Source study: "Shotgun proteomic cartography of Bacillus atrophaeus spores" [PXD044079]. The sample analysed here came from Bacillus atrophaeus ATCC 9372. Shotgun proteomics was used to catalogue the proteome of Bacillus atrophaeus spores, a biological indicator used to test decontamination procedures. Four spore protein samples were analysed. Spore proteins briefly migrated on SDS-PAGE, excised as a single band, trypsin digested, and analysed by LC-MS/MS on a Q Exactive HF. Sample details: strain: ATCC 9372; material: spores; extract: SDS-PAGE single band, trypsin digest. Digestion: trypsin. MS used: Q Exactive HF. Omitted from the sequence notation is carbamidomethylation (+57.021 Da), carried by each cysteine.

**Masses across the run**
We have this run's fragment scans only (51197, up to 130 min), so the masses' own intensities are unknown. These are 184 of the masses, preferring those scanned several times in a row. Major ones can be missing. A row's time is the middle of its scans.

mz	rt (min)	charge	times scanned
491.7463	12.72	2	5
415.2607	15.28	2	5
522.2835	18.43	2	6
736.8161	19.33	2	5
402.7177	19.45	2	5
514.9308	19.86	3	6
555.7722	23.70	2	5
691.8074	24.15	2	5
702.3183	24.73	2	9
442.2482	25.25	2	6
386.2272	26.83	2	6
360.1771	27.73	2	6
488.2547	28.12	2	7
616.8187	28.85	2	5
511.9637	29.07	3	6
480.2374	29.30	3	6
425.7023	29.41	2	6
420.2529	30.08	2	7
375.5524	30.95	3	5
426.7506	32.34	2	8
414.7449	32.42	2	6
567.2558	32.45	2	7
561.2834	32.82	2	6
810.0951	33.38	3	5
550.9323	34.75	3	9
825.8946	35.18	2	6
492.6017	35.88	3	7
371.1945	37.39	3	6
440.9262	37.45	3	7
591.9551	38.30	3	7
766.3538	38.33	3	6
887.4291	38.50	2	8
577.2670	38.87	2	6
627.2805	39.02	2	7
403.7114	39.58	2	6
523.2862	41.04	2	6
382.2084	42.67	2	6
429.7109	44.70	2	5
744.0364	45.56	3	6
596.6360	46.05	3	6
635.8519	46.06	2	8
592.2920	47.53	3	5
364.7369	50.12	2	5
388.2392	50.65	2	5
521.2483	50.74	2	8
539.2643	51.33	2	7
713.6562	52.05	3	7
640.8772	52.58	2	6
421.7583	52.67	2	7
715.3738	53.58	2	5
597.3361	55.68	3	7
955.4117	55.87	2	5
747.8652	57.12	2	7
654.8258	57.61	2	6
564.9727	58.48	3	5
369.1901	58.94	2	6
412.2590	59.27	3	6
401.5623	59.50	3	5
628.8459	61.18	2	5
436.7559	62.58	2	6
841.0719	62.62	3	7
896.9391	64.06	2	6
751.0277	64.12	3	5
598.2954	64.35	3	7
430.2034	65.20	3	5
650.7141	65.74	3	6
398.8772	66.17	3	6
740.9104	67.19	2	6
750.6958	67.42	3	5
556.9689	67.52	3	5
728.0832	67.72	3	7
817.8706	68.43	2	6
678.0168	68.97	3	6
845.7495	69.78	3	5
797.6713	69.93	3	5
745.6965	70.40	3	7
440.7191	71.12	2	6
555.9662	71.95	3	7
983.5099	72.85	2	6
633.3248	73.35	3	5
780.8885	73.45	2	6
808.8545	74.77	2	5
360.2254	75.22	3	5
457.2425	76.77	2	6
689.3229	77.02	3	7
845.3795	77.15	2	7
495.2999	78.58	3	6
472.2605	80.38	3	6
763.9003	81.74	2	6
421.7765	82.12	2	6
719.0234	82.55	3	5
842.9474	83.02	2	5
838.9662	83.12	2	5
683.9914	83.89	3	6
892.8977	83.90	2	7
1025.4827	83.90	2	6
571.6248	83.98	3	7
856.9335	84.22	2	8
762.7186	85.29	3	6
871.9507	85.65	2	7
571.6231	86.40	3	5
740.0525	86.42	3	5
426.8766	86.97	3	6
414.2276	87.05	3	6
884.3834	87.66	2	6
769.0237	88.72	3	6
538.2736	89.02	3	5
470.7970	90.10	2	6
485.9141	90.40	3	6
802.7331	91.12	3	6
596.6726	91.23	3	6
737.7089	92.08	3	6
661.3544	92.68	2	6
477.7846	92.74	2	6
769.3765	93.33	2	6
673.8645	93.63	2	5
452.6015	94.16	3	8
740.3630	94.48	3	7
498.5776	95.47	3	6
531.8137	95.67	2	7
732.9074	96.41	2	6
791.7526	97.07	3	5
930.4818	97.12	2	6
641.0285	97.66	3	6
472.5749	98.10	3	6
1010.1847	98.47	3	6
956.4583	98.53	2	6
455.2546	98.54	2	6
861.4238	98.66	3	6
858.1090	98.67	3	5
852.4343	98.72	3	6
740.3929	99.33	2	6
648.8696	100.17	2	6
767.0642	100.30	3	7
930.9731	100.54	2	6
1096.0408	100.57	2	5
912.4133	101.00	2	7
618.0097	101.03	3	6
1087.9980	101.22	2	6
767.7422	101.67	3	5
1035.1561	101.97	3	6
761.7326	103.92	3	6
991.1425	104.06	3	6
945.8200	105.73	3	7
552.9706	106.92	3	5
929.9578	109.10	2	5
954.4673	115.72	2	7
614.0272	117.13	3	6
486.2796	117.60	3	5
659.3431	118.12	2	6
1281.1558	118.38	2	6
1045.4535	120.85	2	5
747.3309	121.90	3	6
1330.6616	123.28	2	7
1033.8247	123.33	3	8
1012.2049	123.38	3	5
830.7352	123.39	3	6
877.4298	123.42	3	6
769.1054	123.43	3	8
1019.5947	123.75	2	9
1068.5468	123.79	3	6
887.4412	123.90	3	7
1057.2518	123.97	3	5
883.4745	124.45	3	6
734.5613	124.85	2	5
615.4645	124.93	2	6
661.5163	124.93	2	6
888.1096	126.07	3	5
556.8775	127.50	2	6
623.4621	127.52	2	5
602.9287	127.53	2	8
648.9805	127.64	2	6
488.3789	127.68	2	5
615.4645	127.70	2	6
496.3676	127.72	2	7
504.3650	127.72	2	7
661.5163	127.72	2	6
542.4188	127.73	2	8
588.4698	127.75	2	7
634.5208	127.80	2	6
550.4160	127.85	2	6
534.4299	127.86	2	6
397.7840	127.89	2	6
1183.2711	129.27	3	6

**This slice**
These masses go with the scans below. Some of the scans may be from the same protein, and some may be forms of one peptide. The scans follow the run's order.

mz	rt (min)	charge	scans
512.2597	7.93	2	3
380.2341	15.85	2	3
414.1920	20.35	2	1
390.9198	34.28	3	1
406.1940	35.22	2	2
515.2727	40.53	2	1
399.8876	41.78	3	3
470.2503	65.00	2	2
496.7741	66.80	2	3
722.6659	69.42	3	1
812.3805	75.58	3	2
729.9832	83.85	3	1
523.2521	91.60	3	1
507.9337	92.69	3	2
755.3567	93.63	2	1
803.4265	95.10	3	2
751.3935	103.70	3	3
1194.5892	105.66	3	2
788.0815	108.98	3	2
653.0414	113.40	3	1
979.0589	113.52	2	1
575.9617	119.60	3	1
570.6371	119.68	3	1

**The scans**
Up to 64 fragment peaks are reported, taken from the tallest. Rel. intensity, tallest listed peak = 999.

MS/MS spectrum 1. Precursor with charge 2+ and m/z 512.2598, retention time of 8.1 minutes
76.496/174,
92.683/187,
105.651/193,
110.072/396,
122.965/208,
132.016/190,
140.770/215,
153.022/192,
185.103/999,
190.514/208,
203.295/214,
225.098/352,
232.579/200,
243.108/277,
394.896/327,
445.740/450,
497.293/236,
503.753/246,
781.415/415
Assignments:
110.072	imm(H)
225.098	y2-H2O
243.108	y2
503.753	precursor-NH3²⁺
781.415	b6
Matches:
* RKPDFHHS (tentative)
Source protein: Enoyl-CoA hydratase (BATR1942_02825, A0ABN3ZBH4), if the peptide is right

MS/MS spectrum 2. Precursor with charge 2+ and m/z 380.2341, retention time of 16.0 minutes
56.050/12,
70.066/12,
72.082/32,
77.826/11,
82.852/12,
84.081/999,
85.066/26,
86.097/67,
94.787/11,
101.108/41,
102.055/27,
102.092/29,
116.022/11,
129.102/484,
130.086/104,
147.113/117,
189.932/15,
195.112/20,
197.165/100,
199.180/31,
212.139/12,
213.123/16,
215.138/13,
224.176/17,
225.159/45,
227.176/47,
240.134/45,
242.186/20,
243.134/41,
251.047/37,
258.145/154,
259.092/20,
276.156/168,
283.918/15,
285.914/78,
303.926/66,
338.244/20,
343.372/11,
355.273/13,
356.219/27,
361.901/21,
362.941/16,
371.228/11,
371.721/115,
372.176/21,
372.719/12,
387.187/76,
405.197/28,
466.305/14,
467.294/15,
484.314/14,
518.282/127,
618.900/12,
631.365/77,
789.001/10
Assignments:
84.081	imm(K-NH3)
86.097	imm(L/I)
101.108	imm(K)
102.055	imm(E)
129.102	y1-H2O
130.086	y1-NH3
147.113	y1
199.180	a2
227.176	b2
258.145	y2-H2O
276.156	y2
371.228	b4
371.721	precursor-NH3²⁺
387.187	internal-GSIE
466.305	b5-H2O
484.314	b5
Matches:
* LIGSIEK (good)
Source protein: MarR-family transcriptional regulator (BATR1942_15135, A0ABM5M197)

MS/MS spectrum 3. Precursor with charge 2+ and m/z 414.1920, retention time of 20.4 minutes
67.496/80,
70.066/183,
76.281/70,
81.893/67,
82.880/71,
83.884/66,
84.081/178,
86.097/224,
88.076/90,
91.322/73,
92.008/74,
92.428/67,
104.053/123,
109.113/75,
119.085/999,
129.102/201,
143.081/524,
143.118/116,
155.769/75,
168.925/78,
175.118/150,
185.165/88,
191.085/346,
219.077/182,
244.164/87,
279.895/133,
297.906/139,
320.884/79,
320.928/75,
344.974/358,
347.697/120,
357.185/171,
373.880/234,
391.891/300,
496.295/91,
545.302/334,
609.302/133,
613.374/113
Assignments:
104.053	imm(M)
175.118	y1
191.085	a2
219.077	b2
545.302	y5-CH4SO
609.302	y5
Matches:
* SMTSVM[Oxidation]R (good)
Source protein: Enoyl-CoA hydratase (BATR1942_02825, A0ABN3ZBH4)

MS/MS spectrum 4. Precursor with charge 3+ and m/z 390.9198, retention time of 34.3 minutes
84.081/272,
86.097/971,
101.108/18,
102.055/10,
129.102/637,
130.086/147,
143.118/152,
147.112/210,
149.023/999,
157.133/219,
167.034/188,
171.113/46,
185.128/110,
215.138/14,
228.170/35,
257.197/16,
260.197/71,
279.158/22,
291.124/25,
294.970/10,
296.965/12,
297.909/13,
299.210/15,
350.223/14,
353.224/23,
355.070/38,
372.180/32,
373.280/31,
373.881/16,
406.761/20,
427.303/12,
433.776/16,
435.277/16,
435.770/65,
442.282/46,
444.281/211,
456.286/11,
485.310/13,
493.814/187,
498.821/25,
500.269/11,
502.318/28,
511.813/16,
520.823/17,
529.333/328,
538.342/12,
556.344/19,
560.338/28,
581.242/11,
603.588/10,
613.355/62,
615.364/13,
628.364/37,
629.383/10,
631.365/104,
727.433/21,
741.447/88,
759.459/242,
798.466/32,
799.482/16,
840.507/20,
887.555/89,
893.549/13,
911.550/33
Assignments:
84.081	imm(K-NH3)
86.097	imm(L/I)
101.108	imm(K)
102.055	imm(E)
129.102	y1-H2O
130.086	y1-NH3
143.118	internal-AV-CO
147.112	y1
157.133	a2
171.113	internal-AV
185.128	b2
228.170	internal-VK
257.197	internal-KK
260.197	y2
353.224	y9³⁺
373.280	y3
427.303	internal-AVKK
435.277	y7-H2O²⁺
435.770	y7-NH3²⁺
444.281	y7²⁺
485.310	internal-VKKE
493.814	y8²⁺
500.269	internal-KEEL
502.318	y4
520.823	y9-NH3²⁺
529.333	y9²⁺
613.355	y5-H2O
631.365	y5
741.447	y6-H2O
759.459	y6
798.466	b7
887.555	y7
893.549	b8-H2O
911.550	b8
Matches:
* LAVKKEELLK (firm)
Source protein: Enoyl-CoA hydratase (BATR1942_02825, A0ABN3ZBH4)

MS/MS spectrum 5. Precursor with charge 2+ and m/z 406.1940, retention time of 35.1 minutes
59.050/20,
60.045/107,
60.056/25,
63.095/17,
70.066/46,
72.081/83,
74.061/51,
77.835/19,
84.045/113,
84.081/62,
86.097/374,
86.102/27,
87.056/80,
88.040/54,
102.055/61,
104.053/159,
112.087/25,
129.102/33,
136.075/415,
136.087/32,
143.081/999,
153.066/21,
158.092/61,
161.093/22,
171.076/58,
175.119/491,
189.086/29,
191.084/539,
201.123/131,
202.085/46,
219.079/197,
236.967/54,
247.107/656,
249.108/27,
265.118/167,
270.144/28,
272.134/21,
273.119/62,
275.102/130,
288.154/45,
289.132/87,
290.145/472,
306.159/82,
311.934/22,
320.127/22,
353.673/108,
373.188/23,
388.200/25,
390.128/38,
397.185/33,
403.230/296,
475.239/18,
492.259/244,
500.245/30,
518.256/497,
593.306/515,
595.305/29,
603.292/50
Relative to scan 3, this peptide measures about 16.00 Da lighter. Recurring here: that scan's b2 and y1. Moved by the same mass: scan 3's y5 to 593.306.
Assignments:
60.045	a1
72.081	imm(V)
74.061	imm(T)
104.053	imm(M)
112.087	imm(R-NH3)
158.092	y1-NH3
175.119	y1
191.084	a2
219.079	b2
288.154	y5-H2O²⁺
289.132	y2-NH3
306.159	y2
320.127	b3
353.673	y6-H2O²⁺
388.200	y3-NH3
397.185	precursor-H2O²⁺
492.259	y4
593.306	y5
Matches:
* SMTSVMR (firm)
Source protein: Enoyl-CoA hydratase (BATR1942_02825, A0ABN3ZBH4)

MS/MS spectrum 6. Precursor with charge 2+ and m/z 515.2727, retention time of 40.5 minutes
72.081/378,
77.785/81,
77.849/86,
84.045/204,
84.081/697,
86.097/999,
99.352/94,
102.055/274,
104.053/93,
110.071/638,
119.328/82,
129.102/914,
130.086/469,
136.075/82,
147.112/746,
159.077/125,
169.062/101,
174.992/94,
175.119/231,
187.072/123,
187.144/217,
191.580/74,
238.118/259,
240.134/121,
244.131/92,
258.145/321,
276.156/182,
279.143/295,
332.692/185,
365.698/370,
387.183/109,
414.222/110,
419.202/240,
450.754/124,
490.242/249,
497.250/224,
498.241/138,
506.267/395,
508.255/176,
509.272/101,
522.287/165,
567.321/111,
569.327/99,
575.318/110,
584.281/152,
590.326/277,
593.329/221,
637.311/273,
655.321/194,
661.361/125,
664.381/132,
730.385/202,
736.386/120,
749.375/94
Assignments:
72.081	imm(V)
84.045	imm(E-H2O)
84.081	imm(K-NH3)
86.097	imm(L/I)
102.055	a1
110.071	imm(H)
129.102	y1-H2O
130.086	y1-NH3
147.112	y1
159.077	a2
169.062	b2-H2O
187.072	b2
258.145	y2-H2O
276.156	y2
365.698	y6²⁺
419.202	b4-H2O
450.754	y8²⁺
490.242	b5-H2O
506.267	precursor-H2O²⁺
508.255	b5
522.287	y4
575.318	y5-H2O
593.329	y5
637.311	b6-H2O
655.321	b6
730.385	y6
736.386	b7-H2O
Matches:
* EGIHAFVEK (firm)
Source protein: Enoyl-CoA hydratase (BATR1942_02825, A0ABN3ZBH4)

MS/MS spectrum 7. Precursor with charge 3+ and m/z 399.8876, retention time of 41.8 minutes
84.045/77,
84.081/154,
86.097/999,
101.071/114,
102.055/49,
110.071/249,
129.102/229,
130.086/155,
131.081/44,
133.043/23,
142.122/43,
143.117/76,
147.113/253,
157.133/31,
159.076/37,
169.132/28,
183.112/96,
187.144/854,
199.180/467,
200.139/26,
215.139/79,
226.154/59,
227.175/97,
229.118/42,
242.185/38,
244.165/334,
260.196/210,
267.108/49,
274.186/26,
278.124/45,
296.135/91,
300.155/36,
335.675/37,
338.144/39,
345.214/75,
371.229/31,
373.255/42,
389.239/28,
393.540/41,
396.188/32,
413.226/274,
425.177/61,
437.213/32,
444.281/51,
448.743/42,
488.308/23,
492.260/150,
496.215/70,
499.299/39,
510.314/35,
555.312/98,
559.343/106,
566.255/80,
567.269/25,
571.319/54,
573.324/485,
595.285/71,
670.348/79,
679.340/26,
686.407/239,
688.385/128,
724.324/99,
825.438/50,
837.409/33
Assignments:
84.045	imm(E-H2O)
84.081	imm(K-NH3)
86.097	imm(L/I)
102.055	imm(E)
110.071	imm(H)
129.102	y1-H2O
130.086	y1-NH3
131.081	internal-SA-CO
147.113	y1
159.076	internal-SA
187.144	a2
215.139	b2
229.118	internal-VE
242.185	y2-H2O
260.196	y2
267.108	internal-HE
278.124	internal-SAH-H2O
296.135	internal-SAH
300.155	internal-EAV
338.144	internal-AHE
371.229	y3-H2O
389.239	y3
413.226	y7²⁺
425.177	internal-SAHE
437.213	internal-HEAV
448.743	y8²⁺
488.308	y4
492.260	y9²⁺
559.343	y5
688.385	y6
825.438	y7
Matches:
* TLSAHEAVELK (firm)
Source protein: Enoyl-CoA hydratase (BATR1942_02825, A0ABN3ZBH4)

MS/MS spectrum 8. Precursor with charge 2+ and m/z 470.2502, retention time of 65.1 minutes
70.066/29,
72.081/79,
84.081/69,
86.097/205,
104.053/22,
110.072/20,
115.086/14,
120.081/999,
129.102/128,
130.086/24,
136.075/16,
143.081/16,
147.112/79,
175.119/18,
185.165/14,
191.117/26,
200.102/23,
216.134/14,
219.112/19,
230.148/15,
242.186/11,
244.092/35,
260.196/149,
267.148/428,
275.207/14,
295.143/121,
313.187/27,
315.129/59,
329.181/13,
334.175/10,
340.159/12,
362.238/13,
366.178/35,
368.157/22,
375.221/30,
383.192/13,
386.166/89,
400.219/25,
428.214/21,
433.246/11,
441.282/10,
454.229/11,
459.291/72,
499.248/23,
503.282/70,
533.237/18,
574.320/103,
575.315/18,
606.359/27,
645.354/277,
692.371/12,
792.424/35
Assignments:
84.081	imm(K-NH3)
86.097	imm(L/I)
115.086	internal-AA-CO
120.081	imm(F)
129.102	y1-H2O
130.086	y1-NH3
143.081	internal-AA
147.112	y1
191.117	internal-FA-CO
200.102	internal-AAG
219.112	internal-FA
242.186	y2-H2O
244.092	internal-GAD
260.196	y2
267.148	a2
295.143	b2
315.129	internal-AGAD
366.178	b3
375.221	y3
503.282	y5
574.320	y6
645.354	y7
792.424	y8
Matches:
* FFAAGADIK (firm)
Source protein: Enoyl-CoA hydratase (BATR1942_02825, A0ABN3ZBH4)

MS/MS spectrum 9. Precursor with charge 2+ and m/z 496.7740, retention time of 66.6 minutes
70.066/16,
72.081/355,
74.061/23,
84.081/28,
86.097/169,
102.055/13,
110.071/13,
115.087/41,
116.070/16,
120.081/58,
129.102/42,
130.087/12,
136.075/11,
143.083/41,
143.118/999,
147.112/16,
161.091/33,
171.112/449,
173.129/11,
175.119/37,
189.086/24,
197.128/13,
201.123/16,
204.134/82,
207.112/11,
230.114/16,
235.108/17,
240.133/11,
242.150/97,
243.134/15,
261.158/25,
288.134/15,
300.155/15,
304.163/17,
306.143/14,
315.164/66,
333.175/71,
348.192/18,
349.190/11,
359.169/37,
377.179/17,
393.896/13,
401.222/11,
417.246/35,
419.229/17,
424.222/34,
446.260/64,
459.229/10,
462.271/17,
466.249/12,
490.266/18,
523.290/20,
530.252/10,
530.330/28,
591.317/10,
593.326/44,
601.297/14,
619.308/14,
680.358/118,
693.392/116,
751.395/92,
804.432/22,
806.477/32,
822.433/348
Assignments:
72.081	imm(V)
84.081	imm(K-NH3)
86.097	imm(L/I)
102.055	imm(E)
115.087	internal-AA-CO
120.081	imm(F)
129.102	y1-H2O
130.087	y1-NH3
143.083	internal-AA
143.118	a2
147.112	y1
171.112	b2
204.134	y2
207.112	internal-SF-CO
230.114	internal-AAS
235.108	internal-SF
242.150	b3
243.134	internal-LE
261.158	internal-FL
288.134	internal-ASF-H2O
300.155	internal-LEG
306.143	internal-ASF
315.164	y3-H2O
333.175	y3
348.192	internal-SFL
377.179	internal-AASF
419.229	internal-ASFL
446.260	y4
593.326	y5
680.358	y6
751.395	y7
822.433	y8
Matches:
* AVAASFLEGK (firm)
Source protein: Enoyl-CoA hydratase (BATR1942_02825, A0ABN3ZBH4)

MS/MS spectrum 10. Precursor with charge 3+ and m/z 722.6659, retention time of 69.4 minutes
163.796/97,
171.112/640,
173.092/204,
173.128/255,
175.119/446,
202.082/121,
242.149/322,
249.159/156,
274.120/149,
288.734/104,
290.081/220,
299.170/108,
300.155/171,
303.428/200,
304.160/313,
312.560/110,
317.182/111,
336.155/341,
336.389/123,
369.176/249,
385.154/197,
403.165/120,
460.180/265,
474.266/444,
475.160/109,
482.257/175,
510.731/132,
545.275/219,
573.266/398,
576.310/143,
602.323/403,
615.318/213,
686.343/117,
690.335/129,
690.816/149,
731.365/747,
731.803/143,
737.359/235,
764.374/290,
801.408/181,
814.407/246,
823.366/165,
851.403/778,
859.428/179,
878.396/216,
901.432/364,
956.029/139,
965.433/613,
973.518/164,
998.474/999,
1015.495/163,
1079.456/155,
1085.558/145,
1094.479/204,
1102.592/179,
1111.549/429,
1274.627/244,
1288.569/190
Assignments:
171.112	b2
175.119	y1
299.170	internal-IQG
300.155	b3
304.160	y2
385.154	internal-ECI-H2O
403.165	internal-ECI
460.180	b4
474.266	y4
545.275	a5
573.266	b5
602.323	y5
686.343	b6
731.365	y6
731.803	y13-H2O²⁺
814.407	b7
878.396	y7
901.432	y8-CH4SO
965.433	y8
1094.479	y9
1288.569	b12
Matches:
* AVECIIQGSNESM[Oxidation]EQGLER (firm)
Source protein: Enoyl-CoA hydratase (BATR1942_02825, A0ABN3ZBH4)

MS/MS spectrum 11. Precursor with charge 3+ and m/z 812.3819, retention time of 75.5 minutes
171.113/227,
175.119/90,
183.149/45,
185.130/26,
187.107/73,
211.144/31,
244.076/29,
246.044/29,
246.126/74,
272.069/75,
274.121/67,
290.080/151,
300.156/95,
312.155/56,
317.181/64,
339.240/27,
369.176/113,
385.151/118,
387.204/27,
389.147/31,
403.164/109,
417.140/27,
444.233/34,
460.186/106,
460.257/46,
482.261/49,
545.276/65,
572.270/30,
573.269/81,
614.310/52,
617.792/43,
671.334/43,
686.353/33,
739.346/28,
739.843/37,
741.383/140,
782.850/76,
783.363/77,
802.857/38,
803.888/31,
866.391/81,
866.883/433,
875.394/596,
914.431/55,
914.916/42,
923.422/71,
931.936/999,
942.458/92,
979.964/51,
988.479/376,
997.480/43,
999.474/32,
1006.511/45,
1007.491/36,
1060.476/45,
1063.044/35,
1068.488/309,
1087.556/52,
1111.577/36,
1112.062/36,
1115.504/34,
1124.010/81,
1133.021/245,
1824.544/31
Compared with scan 10, the neutral mass is about 269.15 Da heavier. Recurring here: that scan's b2, b3, b4, b5, b6 and y1.
Assignments:
171.113	b2
175.119	y1
246.126	internal-CI-CO
272.069	internal-EC-H2O
274.121	internal-CI
290.080	internal-EC
300.156	b3
385.151	internal-ECI-H2O
387.204	internal-CII
389.147	internal-VEC
403.164	internal-ECI
444.233	y7²⁺
460.186	b4
460.257	y3
545.276	a5
573.269	b5
617.792	y10²⁺
686.353	b6
739.346	y12²⁺
739.843	y12²⁺+i
782.850	y13²⁺
802.857	y14-NH3²⁺
866.391	y15-H2O²⁺
866.883	y15-NH3²⁺
875.394	y15²⁺
923.422	y16-NH3²⁺
931.936	y16²⁺
979.964	y17-NH3²⁺
988.479	y17²⁺
999.474	y8-NH3
1068.488	y18²⁺
1124.010	y19-H2O²⁺
1133.021	y19²⁺
Matches:
* AVECIIQGSNESMEQGLERER (firm)
Source protein: Enoyl-CoA hydratase (BATR1942_02825, A0ABN3ZBH4)

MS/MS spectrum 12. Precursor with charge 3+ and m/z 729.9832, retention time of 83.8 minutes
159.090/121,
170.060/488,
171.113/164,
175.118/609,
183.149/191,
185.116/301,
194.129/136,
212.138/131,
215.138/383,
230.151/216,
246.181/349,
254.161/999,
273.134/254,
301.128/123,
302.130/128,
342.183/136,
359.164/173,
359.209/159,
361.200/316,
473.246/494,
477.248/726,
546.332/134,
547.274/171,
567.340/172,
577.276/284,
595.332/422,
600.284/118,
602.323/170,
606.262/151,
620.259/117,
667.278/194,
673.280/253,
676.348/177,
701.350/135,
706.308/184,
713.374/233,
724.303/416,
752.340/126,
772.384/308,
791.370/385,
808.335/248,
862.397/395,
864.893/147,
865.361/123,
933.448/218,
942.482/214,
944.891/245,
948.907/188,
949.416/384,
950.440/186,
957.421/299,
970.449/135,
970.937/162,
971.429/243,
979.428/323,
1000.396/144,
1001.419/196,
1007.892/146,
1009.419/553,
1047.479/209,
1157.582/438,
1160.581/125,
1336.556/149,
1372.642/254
Assignments:
171.113	b2
175.118	y1
602.323	y5
673.280	y17³⁺
724.303	precursor-NH3³⁺
808.335	y14²⁺
862.397	y7
864.893	y15²⁺
944.891	y16²⁺
1000.396	y17-H2O²⁺
1009.419	y17²⁺
Matches:
* AVECIIQGSNESMEQGLER and a calcium ion in place of two protons (+37.947 Da), position not fixed by the fragments (tentative)
Source protein: Enoyl-CoA hydratase (BATR1942_02825, A0ABN3ZBH4), if the peptide is right

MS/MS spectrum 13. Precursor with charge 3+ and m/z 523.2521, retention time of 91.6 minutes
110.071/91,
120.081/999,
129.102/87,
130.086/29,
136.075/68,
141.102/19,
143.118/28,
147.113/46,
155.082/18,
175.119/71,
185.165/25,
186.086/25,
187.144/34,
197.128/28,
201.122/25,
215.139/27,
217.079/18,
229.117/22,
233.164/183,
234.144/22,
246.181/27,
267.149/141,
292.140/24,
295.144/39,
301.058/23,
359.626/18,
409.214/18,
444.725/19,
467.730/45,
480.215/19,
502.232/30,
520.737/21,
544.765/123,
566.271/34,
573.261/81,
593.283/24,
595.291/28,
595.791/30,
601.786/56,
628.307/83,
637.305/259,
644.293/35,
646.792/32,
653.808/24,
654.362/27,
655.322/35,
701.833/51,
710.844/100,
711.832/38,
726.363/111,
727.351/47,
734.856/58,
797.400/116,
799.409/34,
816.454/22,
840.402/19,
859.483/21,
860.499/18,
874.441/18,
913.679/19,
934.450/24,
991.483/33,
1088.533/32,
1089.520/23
Assignments:
120.081	imm(F)
129.102	y1-H2O
130.086	y1-NH3
147.113	y1
234.144	y2
267.149	a2
295.144	b2
480.215	b9²⁺
566.271	y10²⁺
593.283	y11-NH3²⁺
601.786	y11²⁺
628.307	y12-H2O²⁺
637.305	y12²⁺
701.833	y13-H2O²⁺
710.844	y13²⁺
Matches:
* FFAAGADIKEFVSK, carrying a calcium ion in place of two protons (+37.947 Da) at an undetermined site (good)
Source protein: Enoyl-CoA hydratase (BATR1942_02825, A0ABN3ZBH4)

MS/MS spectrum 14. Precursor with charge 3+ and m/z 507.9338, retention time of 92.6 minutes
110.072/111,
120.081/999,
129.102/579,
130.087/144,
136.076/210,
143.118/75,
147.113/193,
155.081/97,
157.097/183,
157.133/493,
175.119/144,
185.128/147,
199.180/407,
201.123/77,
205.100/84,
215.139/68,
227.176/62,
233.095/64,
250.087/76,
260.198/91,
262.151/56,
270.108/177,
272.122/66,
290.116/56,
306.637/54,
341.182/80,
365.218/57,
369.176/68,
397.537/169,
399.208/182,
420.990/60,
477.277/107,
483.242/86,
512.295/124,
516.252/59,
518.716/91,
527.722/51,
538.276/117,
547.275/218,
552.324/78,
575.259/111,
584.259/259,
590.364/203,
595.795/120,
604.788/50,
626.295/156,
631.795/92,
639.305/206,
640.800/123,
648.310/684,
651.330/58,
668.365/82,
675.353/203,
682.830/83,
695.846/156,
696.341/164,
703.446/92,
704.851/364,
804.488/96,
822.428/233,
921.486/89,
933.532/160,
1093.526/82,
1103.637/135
Assignments:
129.102	y1-H2O
130.087	y1-NH3
147.113	y1
199.180	a2
227.176	b2
260.198	y2
538.276	y10-H2O²⁺
547.275	y10²⁺
595.795	y11-H2O²⁺
604.788	y11²⁺
639.305	y12-H2O²⁺
648.310	y12²⁺
695.846	y13-H2O²⁺
696.341	y13-NH3²⁺
704.851	y13²⁺
Matches:
* IISDQATVGLPELK + a calcium ion in place of two protons (+37.947 Da) (site open) (tentative)
Source protein: Enoyl-CoA hydratase (BATR1942_02825, A0ABN3ZBH4), if the peptide is right

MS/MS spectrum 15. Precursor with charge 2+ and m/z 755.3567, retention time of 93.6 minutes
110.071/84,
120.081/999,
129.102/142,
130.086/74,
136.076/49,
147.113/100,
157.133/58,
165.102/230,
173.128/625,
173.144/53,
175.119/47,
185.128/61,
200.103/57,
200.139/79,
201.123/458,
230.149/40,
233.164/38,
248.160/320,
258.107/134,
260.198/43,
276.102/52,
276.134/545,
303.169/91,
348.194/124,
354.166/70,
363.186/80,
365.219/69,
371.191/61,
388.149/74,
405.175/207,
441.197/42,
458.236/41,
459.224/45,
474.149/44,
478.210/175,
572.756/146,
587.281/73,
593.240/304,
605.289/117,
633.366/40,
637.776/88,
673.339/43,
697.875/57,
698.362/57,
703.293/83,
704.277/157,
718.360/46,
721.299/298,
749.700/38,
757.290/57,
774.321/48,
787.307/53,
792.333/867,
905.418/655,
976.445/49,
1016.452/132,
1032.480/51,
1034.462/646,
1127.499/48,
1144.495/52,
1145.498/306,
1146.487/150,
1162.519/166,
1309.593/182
Assignments:
120.081	imm(F)
129.102	y1-H2O
130.086	y1-NH3
147.113	y1
157.133	internal-LA-CO
173.128	a2
185.128	internal-LA
200.103	internal-AQ
201.123	b2
230.149	y2-H2O
248.160	y2
258.107	internal-QE
276.134	internal-FQ
348.194	b3
363.186	y3
371.191	internal-QEL
405.175	internal-FQE
458.236	b4-H2O
459.224	b4-NH3
474.149	internal-QDDD
478.210	y4
572.756	y10-H2O²⁺
587.281	b5-H2O
593.240	y5
605.289	b5
703.293	y6-H2O
704.277	y6-NH3
721.299	y6
774.321	y7-H2O
792.333	y7
905.418	y8
1016.452	y9-H2O
1034.462	y9
1145.498	y10-NH3
1162.519	y10
1309.593	y11
Matches:
* SLFQELAQDDDTK (firm)
Source protein: Enoyl-CoA hydratase (BATR1942_02825, A0ABN3ZBH4)

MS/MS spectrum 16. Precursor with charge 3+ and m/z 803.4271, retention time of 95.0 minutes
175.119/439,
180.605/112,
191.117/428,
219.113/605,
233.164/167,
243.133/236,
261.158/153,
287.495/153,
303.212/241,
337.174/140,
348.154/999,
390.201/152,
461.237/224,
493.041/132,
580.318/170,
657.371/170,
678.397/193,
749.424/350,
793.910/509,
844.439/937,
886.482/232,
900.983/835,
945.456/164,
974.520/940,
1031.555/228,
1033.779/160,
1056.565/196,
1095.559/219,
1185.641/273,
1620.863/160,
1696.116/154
Assignments:
175.119	y1
191.117	a2
219.113	b2
233.164	internal-LF-CO
243.133	internal-EL
261.158	internal-LF
303.212	y2
348.154	b3
390.201	internal-ELF
461.237	b4
657.371	y11²⁺
678.397	y5
749.424	y6
793.910	y14²⁺
844.439	y15²⁺
886.482	y7
900.983	y16²⁺
974.520	y17²⁺
1185.641	y10
Matches:
* FAELFLTSDAKEGIHAFVEKR (firm)
Source protein: Enoyl-CoA hydratase (BATR1942_02825, A0ABN3ZBH4)

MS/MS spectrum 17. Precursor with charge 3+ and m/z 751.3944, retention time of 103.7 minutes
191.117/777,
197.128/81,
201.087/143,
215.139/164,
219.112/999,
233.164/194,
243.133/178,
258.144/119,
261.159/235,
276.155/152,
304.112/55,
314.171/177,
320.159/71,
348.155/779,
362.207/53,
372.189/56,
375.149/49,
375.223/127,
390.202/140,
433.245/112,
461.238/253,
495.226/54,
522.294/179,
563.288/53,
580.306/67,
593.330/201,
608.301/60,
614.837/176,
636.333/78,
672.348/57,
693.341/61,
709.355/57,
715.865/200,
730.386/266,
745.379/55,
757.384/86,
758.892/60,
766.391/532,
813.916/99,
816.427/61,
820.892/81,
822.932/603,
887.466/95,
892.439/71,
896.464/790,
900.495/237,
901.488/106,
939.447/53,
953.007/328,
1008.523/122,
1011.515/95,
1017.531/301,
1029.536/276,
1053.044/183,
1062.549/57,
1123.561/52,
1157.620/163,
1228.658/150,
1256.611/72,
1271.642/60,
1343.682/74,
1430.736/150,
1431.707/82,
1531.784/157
Relative to scan 16, the neutral mass is about 156.10 Da lighter. Shared peaks include scan 16's b2, b3 and b4. Moved by the same mass, divided by the ion's charge: scan 16's y5 to 522.294 (y4 here), y6 to 593.330 (y5 here), y7 to 730.386 (y6 here), y10 to 1029.536 (y9 here), y14²⁺ to 715.865 (y13²⁺ here).
Assignments:
191.117	a2
197.128	internal-LT-H2O
201.087	internal-AE
215.139	internal-LT
219.112	b2
233.164	internal-LF-CO
243.133	internal-EL
258.144	y2-H2O
261.159	internal-LF
276.155	y2
304.112	internal-TSD
314.171	internal-AEL
320.159	a3
348.155	b3
362.207	internal-FLT
372.189	internal-ELF-H2O
375.149	internal-TSDA
375.223	y3
390.202	internal-ELF
433.245	a4
461.238	b4
522.294	y4
593.330	y5
608.301	b5
614.837	y11²⁺
672.348	y12²⁺
715.865	y13²⁺
730.386	y6
745.379	precursor-H2O³⁺
757.384	y14-H2O²⁺
766.391	y14²⁺
822.932	y15²⁺
887.466	y16-H2O²⁺
896.464	y16²⁺
900.495	y8
953.007	y17²⁺
1008.523	y18-H2O²⁺
1011.515	y9-H2O
1017.531	y18²⁺
1029.536	y9
1053.044	y19²⁺
1157.620	y10
1228.658	y11
1343.682	y12
1430.736	y13
1531.784	y14
Matches:
* FAELFLTSDAKEGIHAFVEK (firm)
Source protein: Enoyl-CoA hydratase (BATR1942_02825, A0ABN3ZBH4)

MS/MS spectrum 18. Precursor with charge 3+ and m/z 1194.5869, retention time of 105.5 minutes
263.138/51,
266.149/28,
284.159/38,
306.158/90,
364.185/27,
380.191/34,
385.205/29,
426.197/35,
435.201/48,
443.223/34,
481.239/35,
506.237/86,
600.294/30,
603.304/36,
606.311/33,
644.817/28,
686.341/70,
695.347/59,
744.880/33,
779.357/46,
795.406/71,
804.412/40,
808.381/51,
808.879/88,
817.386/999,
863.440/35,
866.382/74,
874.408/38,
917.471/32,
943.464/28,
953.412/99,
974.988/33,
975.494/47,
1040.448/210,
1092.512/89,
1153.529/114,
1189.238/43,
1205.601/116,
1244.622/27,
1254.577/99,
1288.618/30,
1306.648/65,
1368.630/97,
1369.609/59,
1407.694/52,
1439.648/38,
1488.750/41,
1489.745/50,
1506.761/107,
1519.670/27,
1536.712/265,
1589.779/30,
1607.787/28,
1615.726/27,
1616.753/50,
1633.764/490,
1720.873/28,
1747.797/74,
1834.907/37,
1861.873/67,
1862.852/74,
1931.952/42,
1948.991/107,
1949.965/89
Assignments:
263.138	b2
266.149	internal-PPA
306.158	y2
364.185	b3
380.191	internal-NPPA
435.201	y3
443.223	internal-TLNN
481.239	internal-PPANT
506.237	y4
603.304	b10²⁺
606.311	b5
644.817	b11-H2O²⁺
695.347	b12-H2O²⁺
744.880	b13-H2O²⁺
779.357	y6
795.406	b14-H2O²⁺
804.412	b14²⁺
808.381	y15-H2O²⁺
808.879	y15-NH3²⁺
817.386	y15²⁺
863.440	b7
866.382	y7
874.408	y16²⁺
953.412	y8
974.988	b17²⁺
975.494	b17²⁺+i
1040.448	y9
1092.512	b9
1153.529	y10
1205.601	b10
1254.577	y11
1288.618	b11-H2O
1306.648	b11
1368.630	y12
1407.694	b12
1439.648	y13
1489.745	b13-NH3
1506.761	b13
1519.670	y14-NH3
1536.712	y14
1589.779	b14-H2O
1607.787	b14
1615.726	y15-H2O
1616.753	y15-NH3
1633.764	y15
1720.873	b15
1747.797	y16
1861.873	y17
1931.952	b17-NH3
1948.991	b17
Matches:
* YVTLEKENDITTVTLNNPPANTLSSSCIAEMR (firm)
Source protein: Enoyl-CoA hydratase (BATR1942_02825, A0ABN3ZBH4)

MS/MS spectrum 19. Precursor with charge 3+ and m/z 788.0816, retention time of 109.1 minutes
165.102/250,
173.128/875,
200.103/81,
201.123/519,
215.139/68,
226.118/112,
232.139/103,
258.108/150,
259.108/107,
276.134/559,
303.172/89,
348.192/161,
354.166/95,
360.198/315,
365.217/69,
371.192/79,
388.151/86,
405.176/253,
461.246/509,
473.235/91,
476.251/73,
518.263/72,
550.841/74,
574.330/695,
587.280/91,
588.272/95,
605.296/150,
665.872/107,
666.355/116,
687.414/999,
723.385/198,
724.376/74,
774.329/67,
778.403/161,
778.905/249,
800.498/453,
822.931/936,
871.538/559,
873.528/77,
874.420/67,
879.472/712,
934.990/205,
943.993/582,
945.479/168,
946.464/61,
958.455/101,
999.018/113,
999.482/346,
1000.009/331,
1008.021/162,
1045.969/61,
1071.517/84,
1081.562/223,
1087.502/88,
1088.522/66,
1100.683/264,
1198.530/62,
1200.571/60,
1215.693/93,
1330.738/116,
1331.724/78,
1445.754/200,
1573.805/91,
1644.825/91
Against scan 15, this peptide measures about 852.52 Da heavier. Shared peaks include scan 15's b2, b3 and b5. Moved by the same mass: scan 15's y2 to 1100.683 (y11 here), y3 to 1215.693 (y12 here), y4 to 1330.738 (y13 here), y5 to 1445.754 (y14 here), y6 to 1573.805 (y15 here).
Assignments:
173.128	a2
200.103	internal-AQ
201.123	b2
215.139	internal-IT
232.139	y2
258.108	internal-QE
276.134	internal-FQ
303.172	y3
348.192	b3
360.198	y4
371.192	internal-QEL
405.176	internal-FQE
461.246	y5
476.251	b4
518.263	internal-LFQE
550.841	y11²⁺
574.330	y6
587.280	b5-H2O
588.272	b5-NH3
605.296	b5
665.872	y13²⁺
687.414	y7
723.385	y14²⁺
778.403	y15-H2O²⁺
778.905	y15-NH3²⁺
800.498	y8
822.931	y16²⁺
871.538	y9
879.472	y17²⁺
934.990	y18-H2O²⁺
943.993	y18²⁺
999.018	y19-H2O²⁺
1008.021	y19²⁺
1081.562	y20²⁺
1100.683	y11
1215.693	y12
1330.738	y13
1445.754	y14
1573.805	y15
Matches:
* SLFQELAQDDDTKAIIITGAGR (firm)
Source protein: Enoyl-CoA hydratase (BATR1942_02825, A0ABN3ZBH4)

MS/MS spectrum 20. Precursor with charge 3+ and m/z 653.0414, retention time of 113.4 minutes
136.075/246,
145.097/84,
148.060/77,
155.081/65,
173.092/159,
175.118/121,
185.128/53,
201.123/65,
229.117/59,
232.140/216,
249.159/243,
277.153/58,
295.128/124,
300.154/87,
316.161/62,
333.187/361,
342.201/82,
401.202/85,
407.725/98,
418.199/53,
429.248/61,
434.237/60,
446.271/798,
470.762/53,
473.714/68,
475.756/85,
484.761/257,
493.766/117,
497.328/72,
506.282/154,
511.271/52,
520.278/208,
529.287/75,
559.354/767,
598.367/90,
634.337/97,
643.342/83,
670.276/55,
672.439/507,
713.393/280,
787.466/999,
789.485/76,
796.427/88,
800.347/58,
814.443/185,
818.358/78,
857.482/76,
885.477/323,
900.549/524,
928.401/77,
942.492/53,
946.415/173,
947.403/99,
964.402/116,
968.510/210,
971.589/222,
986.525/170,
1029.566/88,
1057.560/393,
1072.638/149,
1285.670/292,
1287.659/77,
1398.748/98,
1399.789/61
Assignments:
145.097	internal-TA-CO
155.081	internal-TA-H2O
173.092	internal-TA
175.118	y1
185.128	internal-AL
201.123	internal-LD-CO
229.117	internal-LD
232.140	y2
300.154	internal-ALD
316.161	y3-NH3
333.187	y3
342.201	internal-LDL
401.202	internal-TALD
407.725	b7²⁺
429.248	y4-NH3
434.237	b8-H2O²⁺
446.271	y4
484.761	b9-H2O²⁺
493.766	b9²⁺
520.278	b10-H2O²⁺
529.287	b10²⁺
559.354	y5
598.367	b5
634.337	b12-H2O²⁺
643.342	b12²⁺
672.439	y6
713.393	b6
787.466	y7
796.427	b7-H2O
814.443	b7
857.482	a8
885.477	b8
900.549	y8
968.510	b9-H2O
971.589	y9
986.525	b9
1029.566	a10
1057.560	b10
1072.638	y10
1285.670	b12
1398.748	b13
Matches:
* LRNITDTATALDLILTGR (firm)
Source protein: Enoyl-CoA hydratase (BATR1942_02825, A0ABN3ZBH4)

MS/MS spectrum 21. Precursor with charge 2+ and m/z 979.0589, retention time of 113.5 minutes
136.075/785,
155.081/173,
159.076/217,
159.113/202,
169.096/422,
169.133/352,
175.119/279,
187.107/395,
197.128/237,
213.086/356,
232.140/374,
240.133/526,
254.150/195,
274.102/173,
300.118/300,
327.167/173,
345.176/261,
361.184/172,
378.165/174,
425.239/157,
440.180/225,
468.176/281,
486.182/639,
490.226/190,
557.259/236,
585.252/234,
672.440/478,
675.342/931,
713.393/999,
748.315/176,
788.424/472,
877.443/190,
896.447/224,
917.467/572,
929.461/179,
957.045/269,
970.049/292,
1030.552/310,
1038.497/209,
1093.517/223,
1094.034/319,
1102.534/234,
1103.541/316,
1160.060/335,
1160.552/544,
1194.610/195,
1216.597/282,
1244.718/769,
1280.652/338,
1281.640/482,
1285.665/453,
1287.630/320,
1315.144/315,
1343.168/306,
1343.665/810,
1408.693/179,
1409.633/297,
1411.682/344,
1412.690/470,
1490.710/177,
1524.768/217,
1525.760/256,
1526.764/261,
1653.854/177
Same neutral mass as scan 20, at another charge and at about the same time. Recurring here: that scan's b6, b12, y1, y2 and y6.
Assignments:
175.119	y1
232.140	y2
672.440	y6
713.393	b6
970.049	precursor-H2O²⁺
1244.718	y12
1285.665	b12
Matches:
* LRNITDTATALDLILTGR (tentative)
Source protein: Enoyl-CoA hydratase (BATR1942_02825, A0ABN3ZBH4), if the peptide is right

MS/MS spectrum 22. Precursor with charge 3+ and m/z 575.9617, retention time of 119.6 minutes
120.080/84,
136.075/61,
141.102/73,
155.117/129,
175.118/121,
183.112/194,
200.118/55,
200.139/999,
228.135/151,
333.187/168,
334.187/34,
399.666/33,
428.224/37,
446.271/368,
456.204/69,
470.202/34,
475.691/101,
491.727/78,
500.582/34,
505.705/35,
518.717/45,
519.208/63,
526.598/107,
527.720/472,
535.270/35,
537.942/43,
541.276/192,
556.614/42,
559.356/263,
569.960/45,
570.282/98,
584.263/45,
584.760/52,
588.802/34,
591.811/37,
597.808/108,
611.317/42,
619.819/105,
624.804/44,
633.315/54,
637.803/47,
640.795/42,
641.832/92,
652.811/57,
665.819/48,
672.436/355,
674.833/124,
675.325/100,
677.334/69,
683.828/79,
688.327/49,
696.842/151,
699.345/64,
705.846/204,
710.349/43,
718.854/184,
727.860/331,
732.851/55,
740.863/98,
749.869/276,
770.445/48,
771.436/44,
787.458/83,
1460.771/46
Compared with scan 20, this peptide measures about 231.24 Da lighter. The peaks in common include that scan's y1, y3, y4, y5 and y6.
Assignments:
175.118	y1
200.139	a2
228.135	b2
333.187	y3
446.271	y4
537.942	y15³⁺
559.356	y5
569.960	precursor-H2O³⁺
570.282	precursor-NH3³⁺
633.315	y12-NH3²⁺
641.832	y12²⁺
672.436	y6
699.345	y13²⁺
740.863	y14-H2O²⁺
749.869	y14²⁺
Matches:
* NITDTATALDLILTGR plus a calcium ion in place of two protons (+37.947 Da), site not determined (good)
Source protein: Enoyl-CoA hydratase (BATR1942_02825, A0ABN3ZBH4)

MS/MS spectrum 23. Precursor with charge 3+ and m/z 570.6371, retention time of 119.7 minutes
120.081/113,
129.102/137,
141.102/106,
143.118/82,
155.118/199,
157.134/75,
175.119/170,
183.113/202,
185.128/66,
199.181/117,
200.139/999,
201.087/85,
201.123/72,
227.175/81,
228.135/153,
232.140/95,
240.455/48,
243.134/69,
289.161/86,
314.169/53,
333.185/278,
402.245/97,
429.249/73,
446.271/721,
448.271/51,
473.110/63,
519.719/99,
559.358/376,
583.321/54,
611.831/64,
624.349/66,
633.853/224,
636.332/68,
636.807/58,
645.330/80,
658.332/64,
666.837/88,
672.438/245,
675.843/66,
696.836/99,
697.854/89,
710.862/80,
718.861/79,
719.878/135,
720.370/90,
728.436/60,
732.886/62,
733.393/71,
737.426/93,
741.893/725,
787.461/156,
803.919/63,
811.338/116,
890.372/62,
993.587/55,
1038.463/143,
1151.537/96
Against scan 22, the neutral mass is about 15.97 Da lighter. Recurring here: that scan's b2, y1, y3, y4, y5 and y6. Shifted by that mass, divided by the ion's charge: that scan's y12²⁺ to 633.853, y14²⁺ to 741.893.
Assignments:
157.134	internal-AL-CO
175.119	y1
185.128	internal-AL
199.181	internal-LI-CO
200.139	a2
227.175	internal-LI
228.135	b2
232.140	y2
333.185	y3
429.249	y4-NH3
446.271	y4
559.358	y5
583.321	y11²⁺
633.853	y12²⁺
672.438	y6
732.886	y14-H2O²⁺
733.393	y14-NH3²⁺
741.893	y14²⁺
993.587	y9
1038.463	b10
1151.537	b11
Matches:
* NITDTATALDLILTGR plus a sodium ion in place of a proton (+21.982 Da), site not determined (good)
Source protein: Enoyl-CoA hydratase (BATR1942_02825, A0ABN3ZBH4)

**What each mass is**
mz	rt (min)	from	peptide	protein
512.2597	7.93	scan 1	RKPDFHHS (uncertain)	Enoyl-CoA hydratase (A0ABN3ZBH4), if the peptide is right
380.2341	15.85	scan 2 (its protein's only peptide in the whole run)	LIGSIEK	MarR-family transcriptional regulator (A0ABM5M197) (rests on one peptide)
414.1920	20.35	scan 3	SMTSVM[Oxidation]R	Enoyl-CoA hydratase (A0ABN3ZBH4)
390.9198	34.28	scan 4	LAVKKEELLK	Enoyl-CoA hydratase (A0ABN3ZBH4)
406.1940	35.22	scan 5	SMTSVMR	Enoyl-CoA hydratase (A0ABN3ZBH4)
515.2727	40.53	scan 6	EGIHAFVEK	Enoyl-CoA hydratase (A0ABN3ZBH4)
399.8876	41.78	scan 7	TLSAHEAVELK	Enoyl-CoA hydratase (A0ABN3ZBH4)
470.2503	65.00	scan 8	FFAAGADIK	Enoyl-CoA hydratase (A0ABN3ZBH4)
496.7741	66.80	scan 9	AVAASFLEGK	Enoyl-CoA hydratase (A0ABN3ZBH4)
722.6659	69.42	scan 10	AVECIIQGSNESM[Oxidation]EQGLER	Enoyl-CoA hydratase (A0ABN3ZBH4)
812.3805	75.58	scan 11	AVECIIQGSNESMEQGLERER	Enoyl-CoA hydratase (A0ABN3ZBH4)
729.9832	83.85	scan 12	AVECIIQGSNESMEQGLER and a calcium ion in place of two protons (+37.947 Da), position not fixed by the fragments (only a guess)	Enoyl-CoA hydratase (A0ABN3ZBH4), if the peptide is right
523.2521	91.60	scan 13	FFAAGADIKEFVSK and a calcium ion in place of two protons (+37.947 Da), position not fixed by the fragments	Enoyl-CoA hydratase (A0ABN3ZBH4)
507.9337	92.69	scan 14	IISDQATVGLPELK, carrying a calcium ion in place of two protons (+37.947 Da) at an undetermined site (only a guess)	Enoyl-CoA hydratase (A0ABN3ZBH4), if the peptide is right
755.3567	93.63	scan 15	SLFQELAQDDDTK	Enoyl-CoA hydratase (A0ABN3ZBH4)
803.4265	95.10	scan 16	FAELFLTSDAKEGIHAFVEKR	Enoyl-CoA hydratase (A0ABN3ZBH4)
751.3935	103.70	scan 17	FAELFLTSDAKEGIHAFVEK	Enoyl-CoA hydratase (A0ABN3ZBH4)
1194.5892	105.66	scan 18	YVTLEKENDITTVTLNNPPANTLSSSCIAEMR	Enoyl-CoA hydratase (A0ABN3ZBH4)
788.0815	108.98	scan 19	SLFQELAQDDDTKAIIITGAGR	Enoyl-CoA hydratase (A0ABN3ZBH4)
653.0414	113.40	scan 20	LRNITDTATALDLILTGR	Enoyl-CoA hydratase (A0ABN3ZBH4)
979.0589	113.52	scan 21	LRNITDTATALDLILTGR (uncertain)	Enoyl-CoA hydratase (A0ABN3ZBH4), if the peptide is right
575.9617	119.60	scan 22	NITDTATALDLILTGR and a calcium ion in place of two protons (+37.947 Da), position not fixed by the fragments	Enoyl-CoA hydratase (A0ABN3ZBH4)
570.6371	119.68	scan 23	NITDTATALDLILTGR + a sodium ion in place of a proton (+21.982 Da) (site open)	Enoyl-CoA hydratase (A0ABN3ZBH4)

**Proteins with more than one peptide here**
- Scans 3, 4, 5, 6, 7, 8, 9, 10, 11, 13, 15, 16, 17, 18, 19, 20, 22 and 23: 16 peptides of Enoyl-CoA hydratase (BATR1942_02825, A0ABN3ZBH4). These scans cover residues 5-72, 149-177, 181-190, 194-231 and 234-254 of its 261 residues. Scans 1, 12, 14 and 21 may belong here too.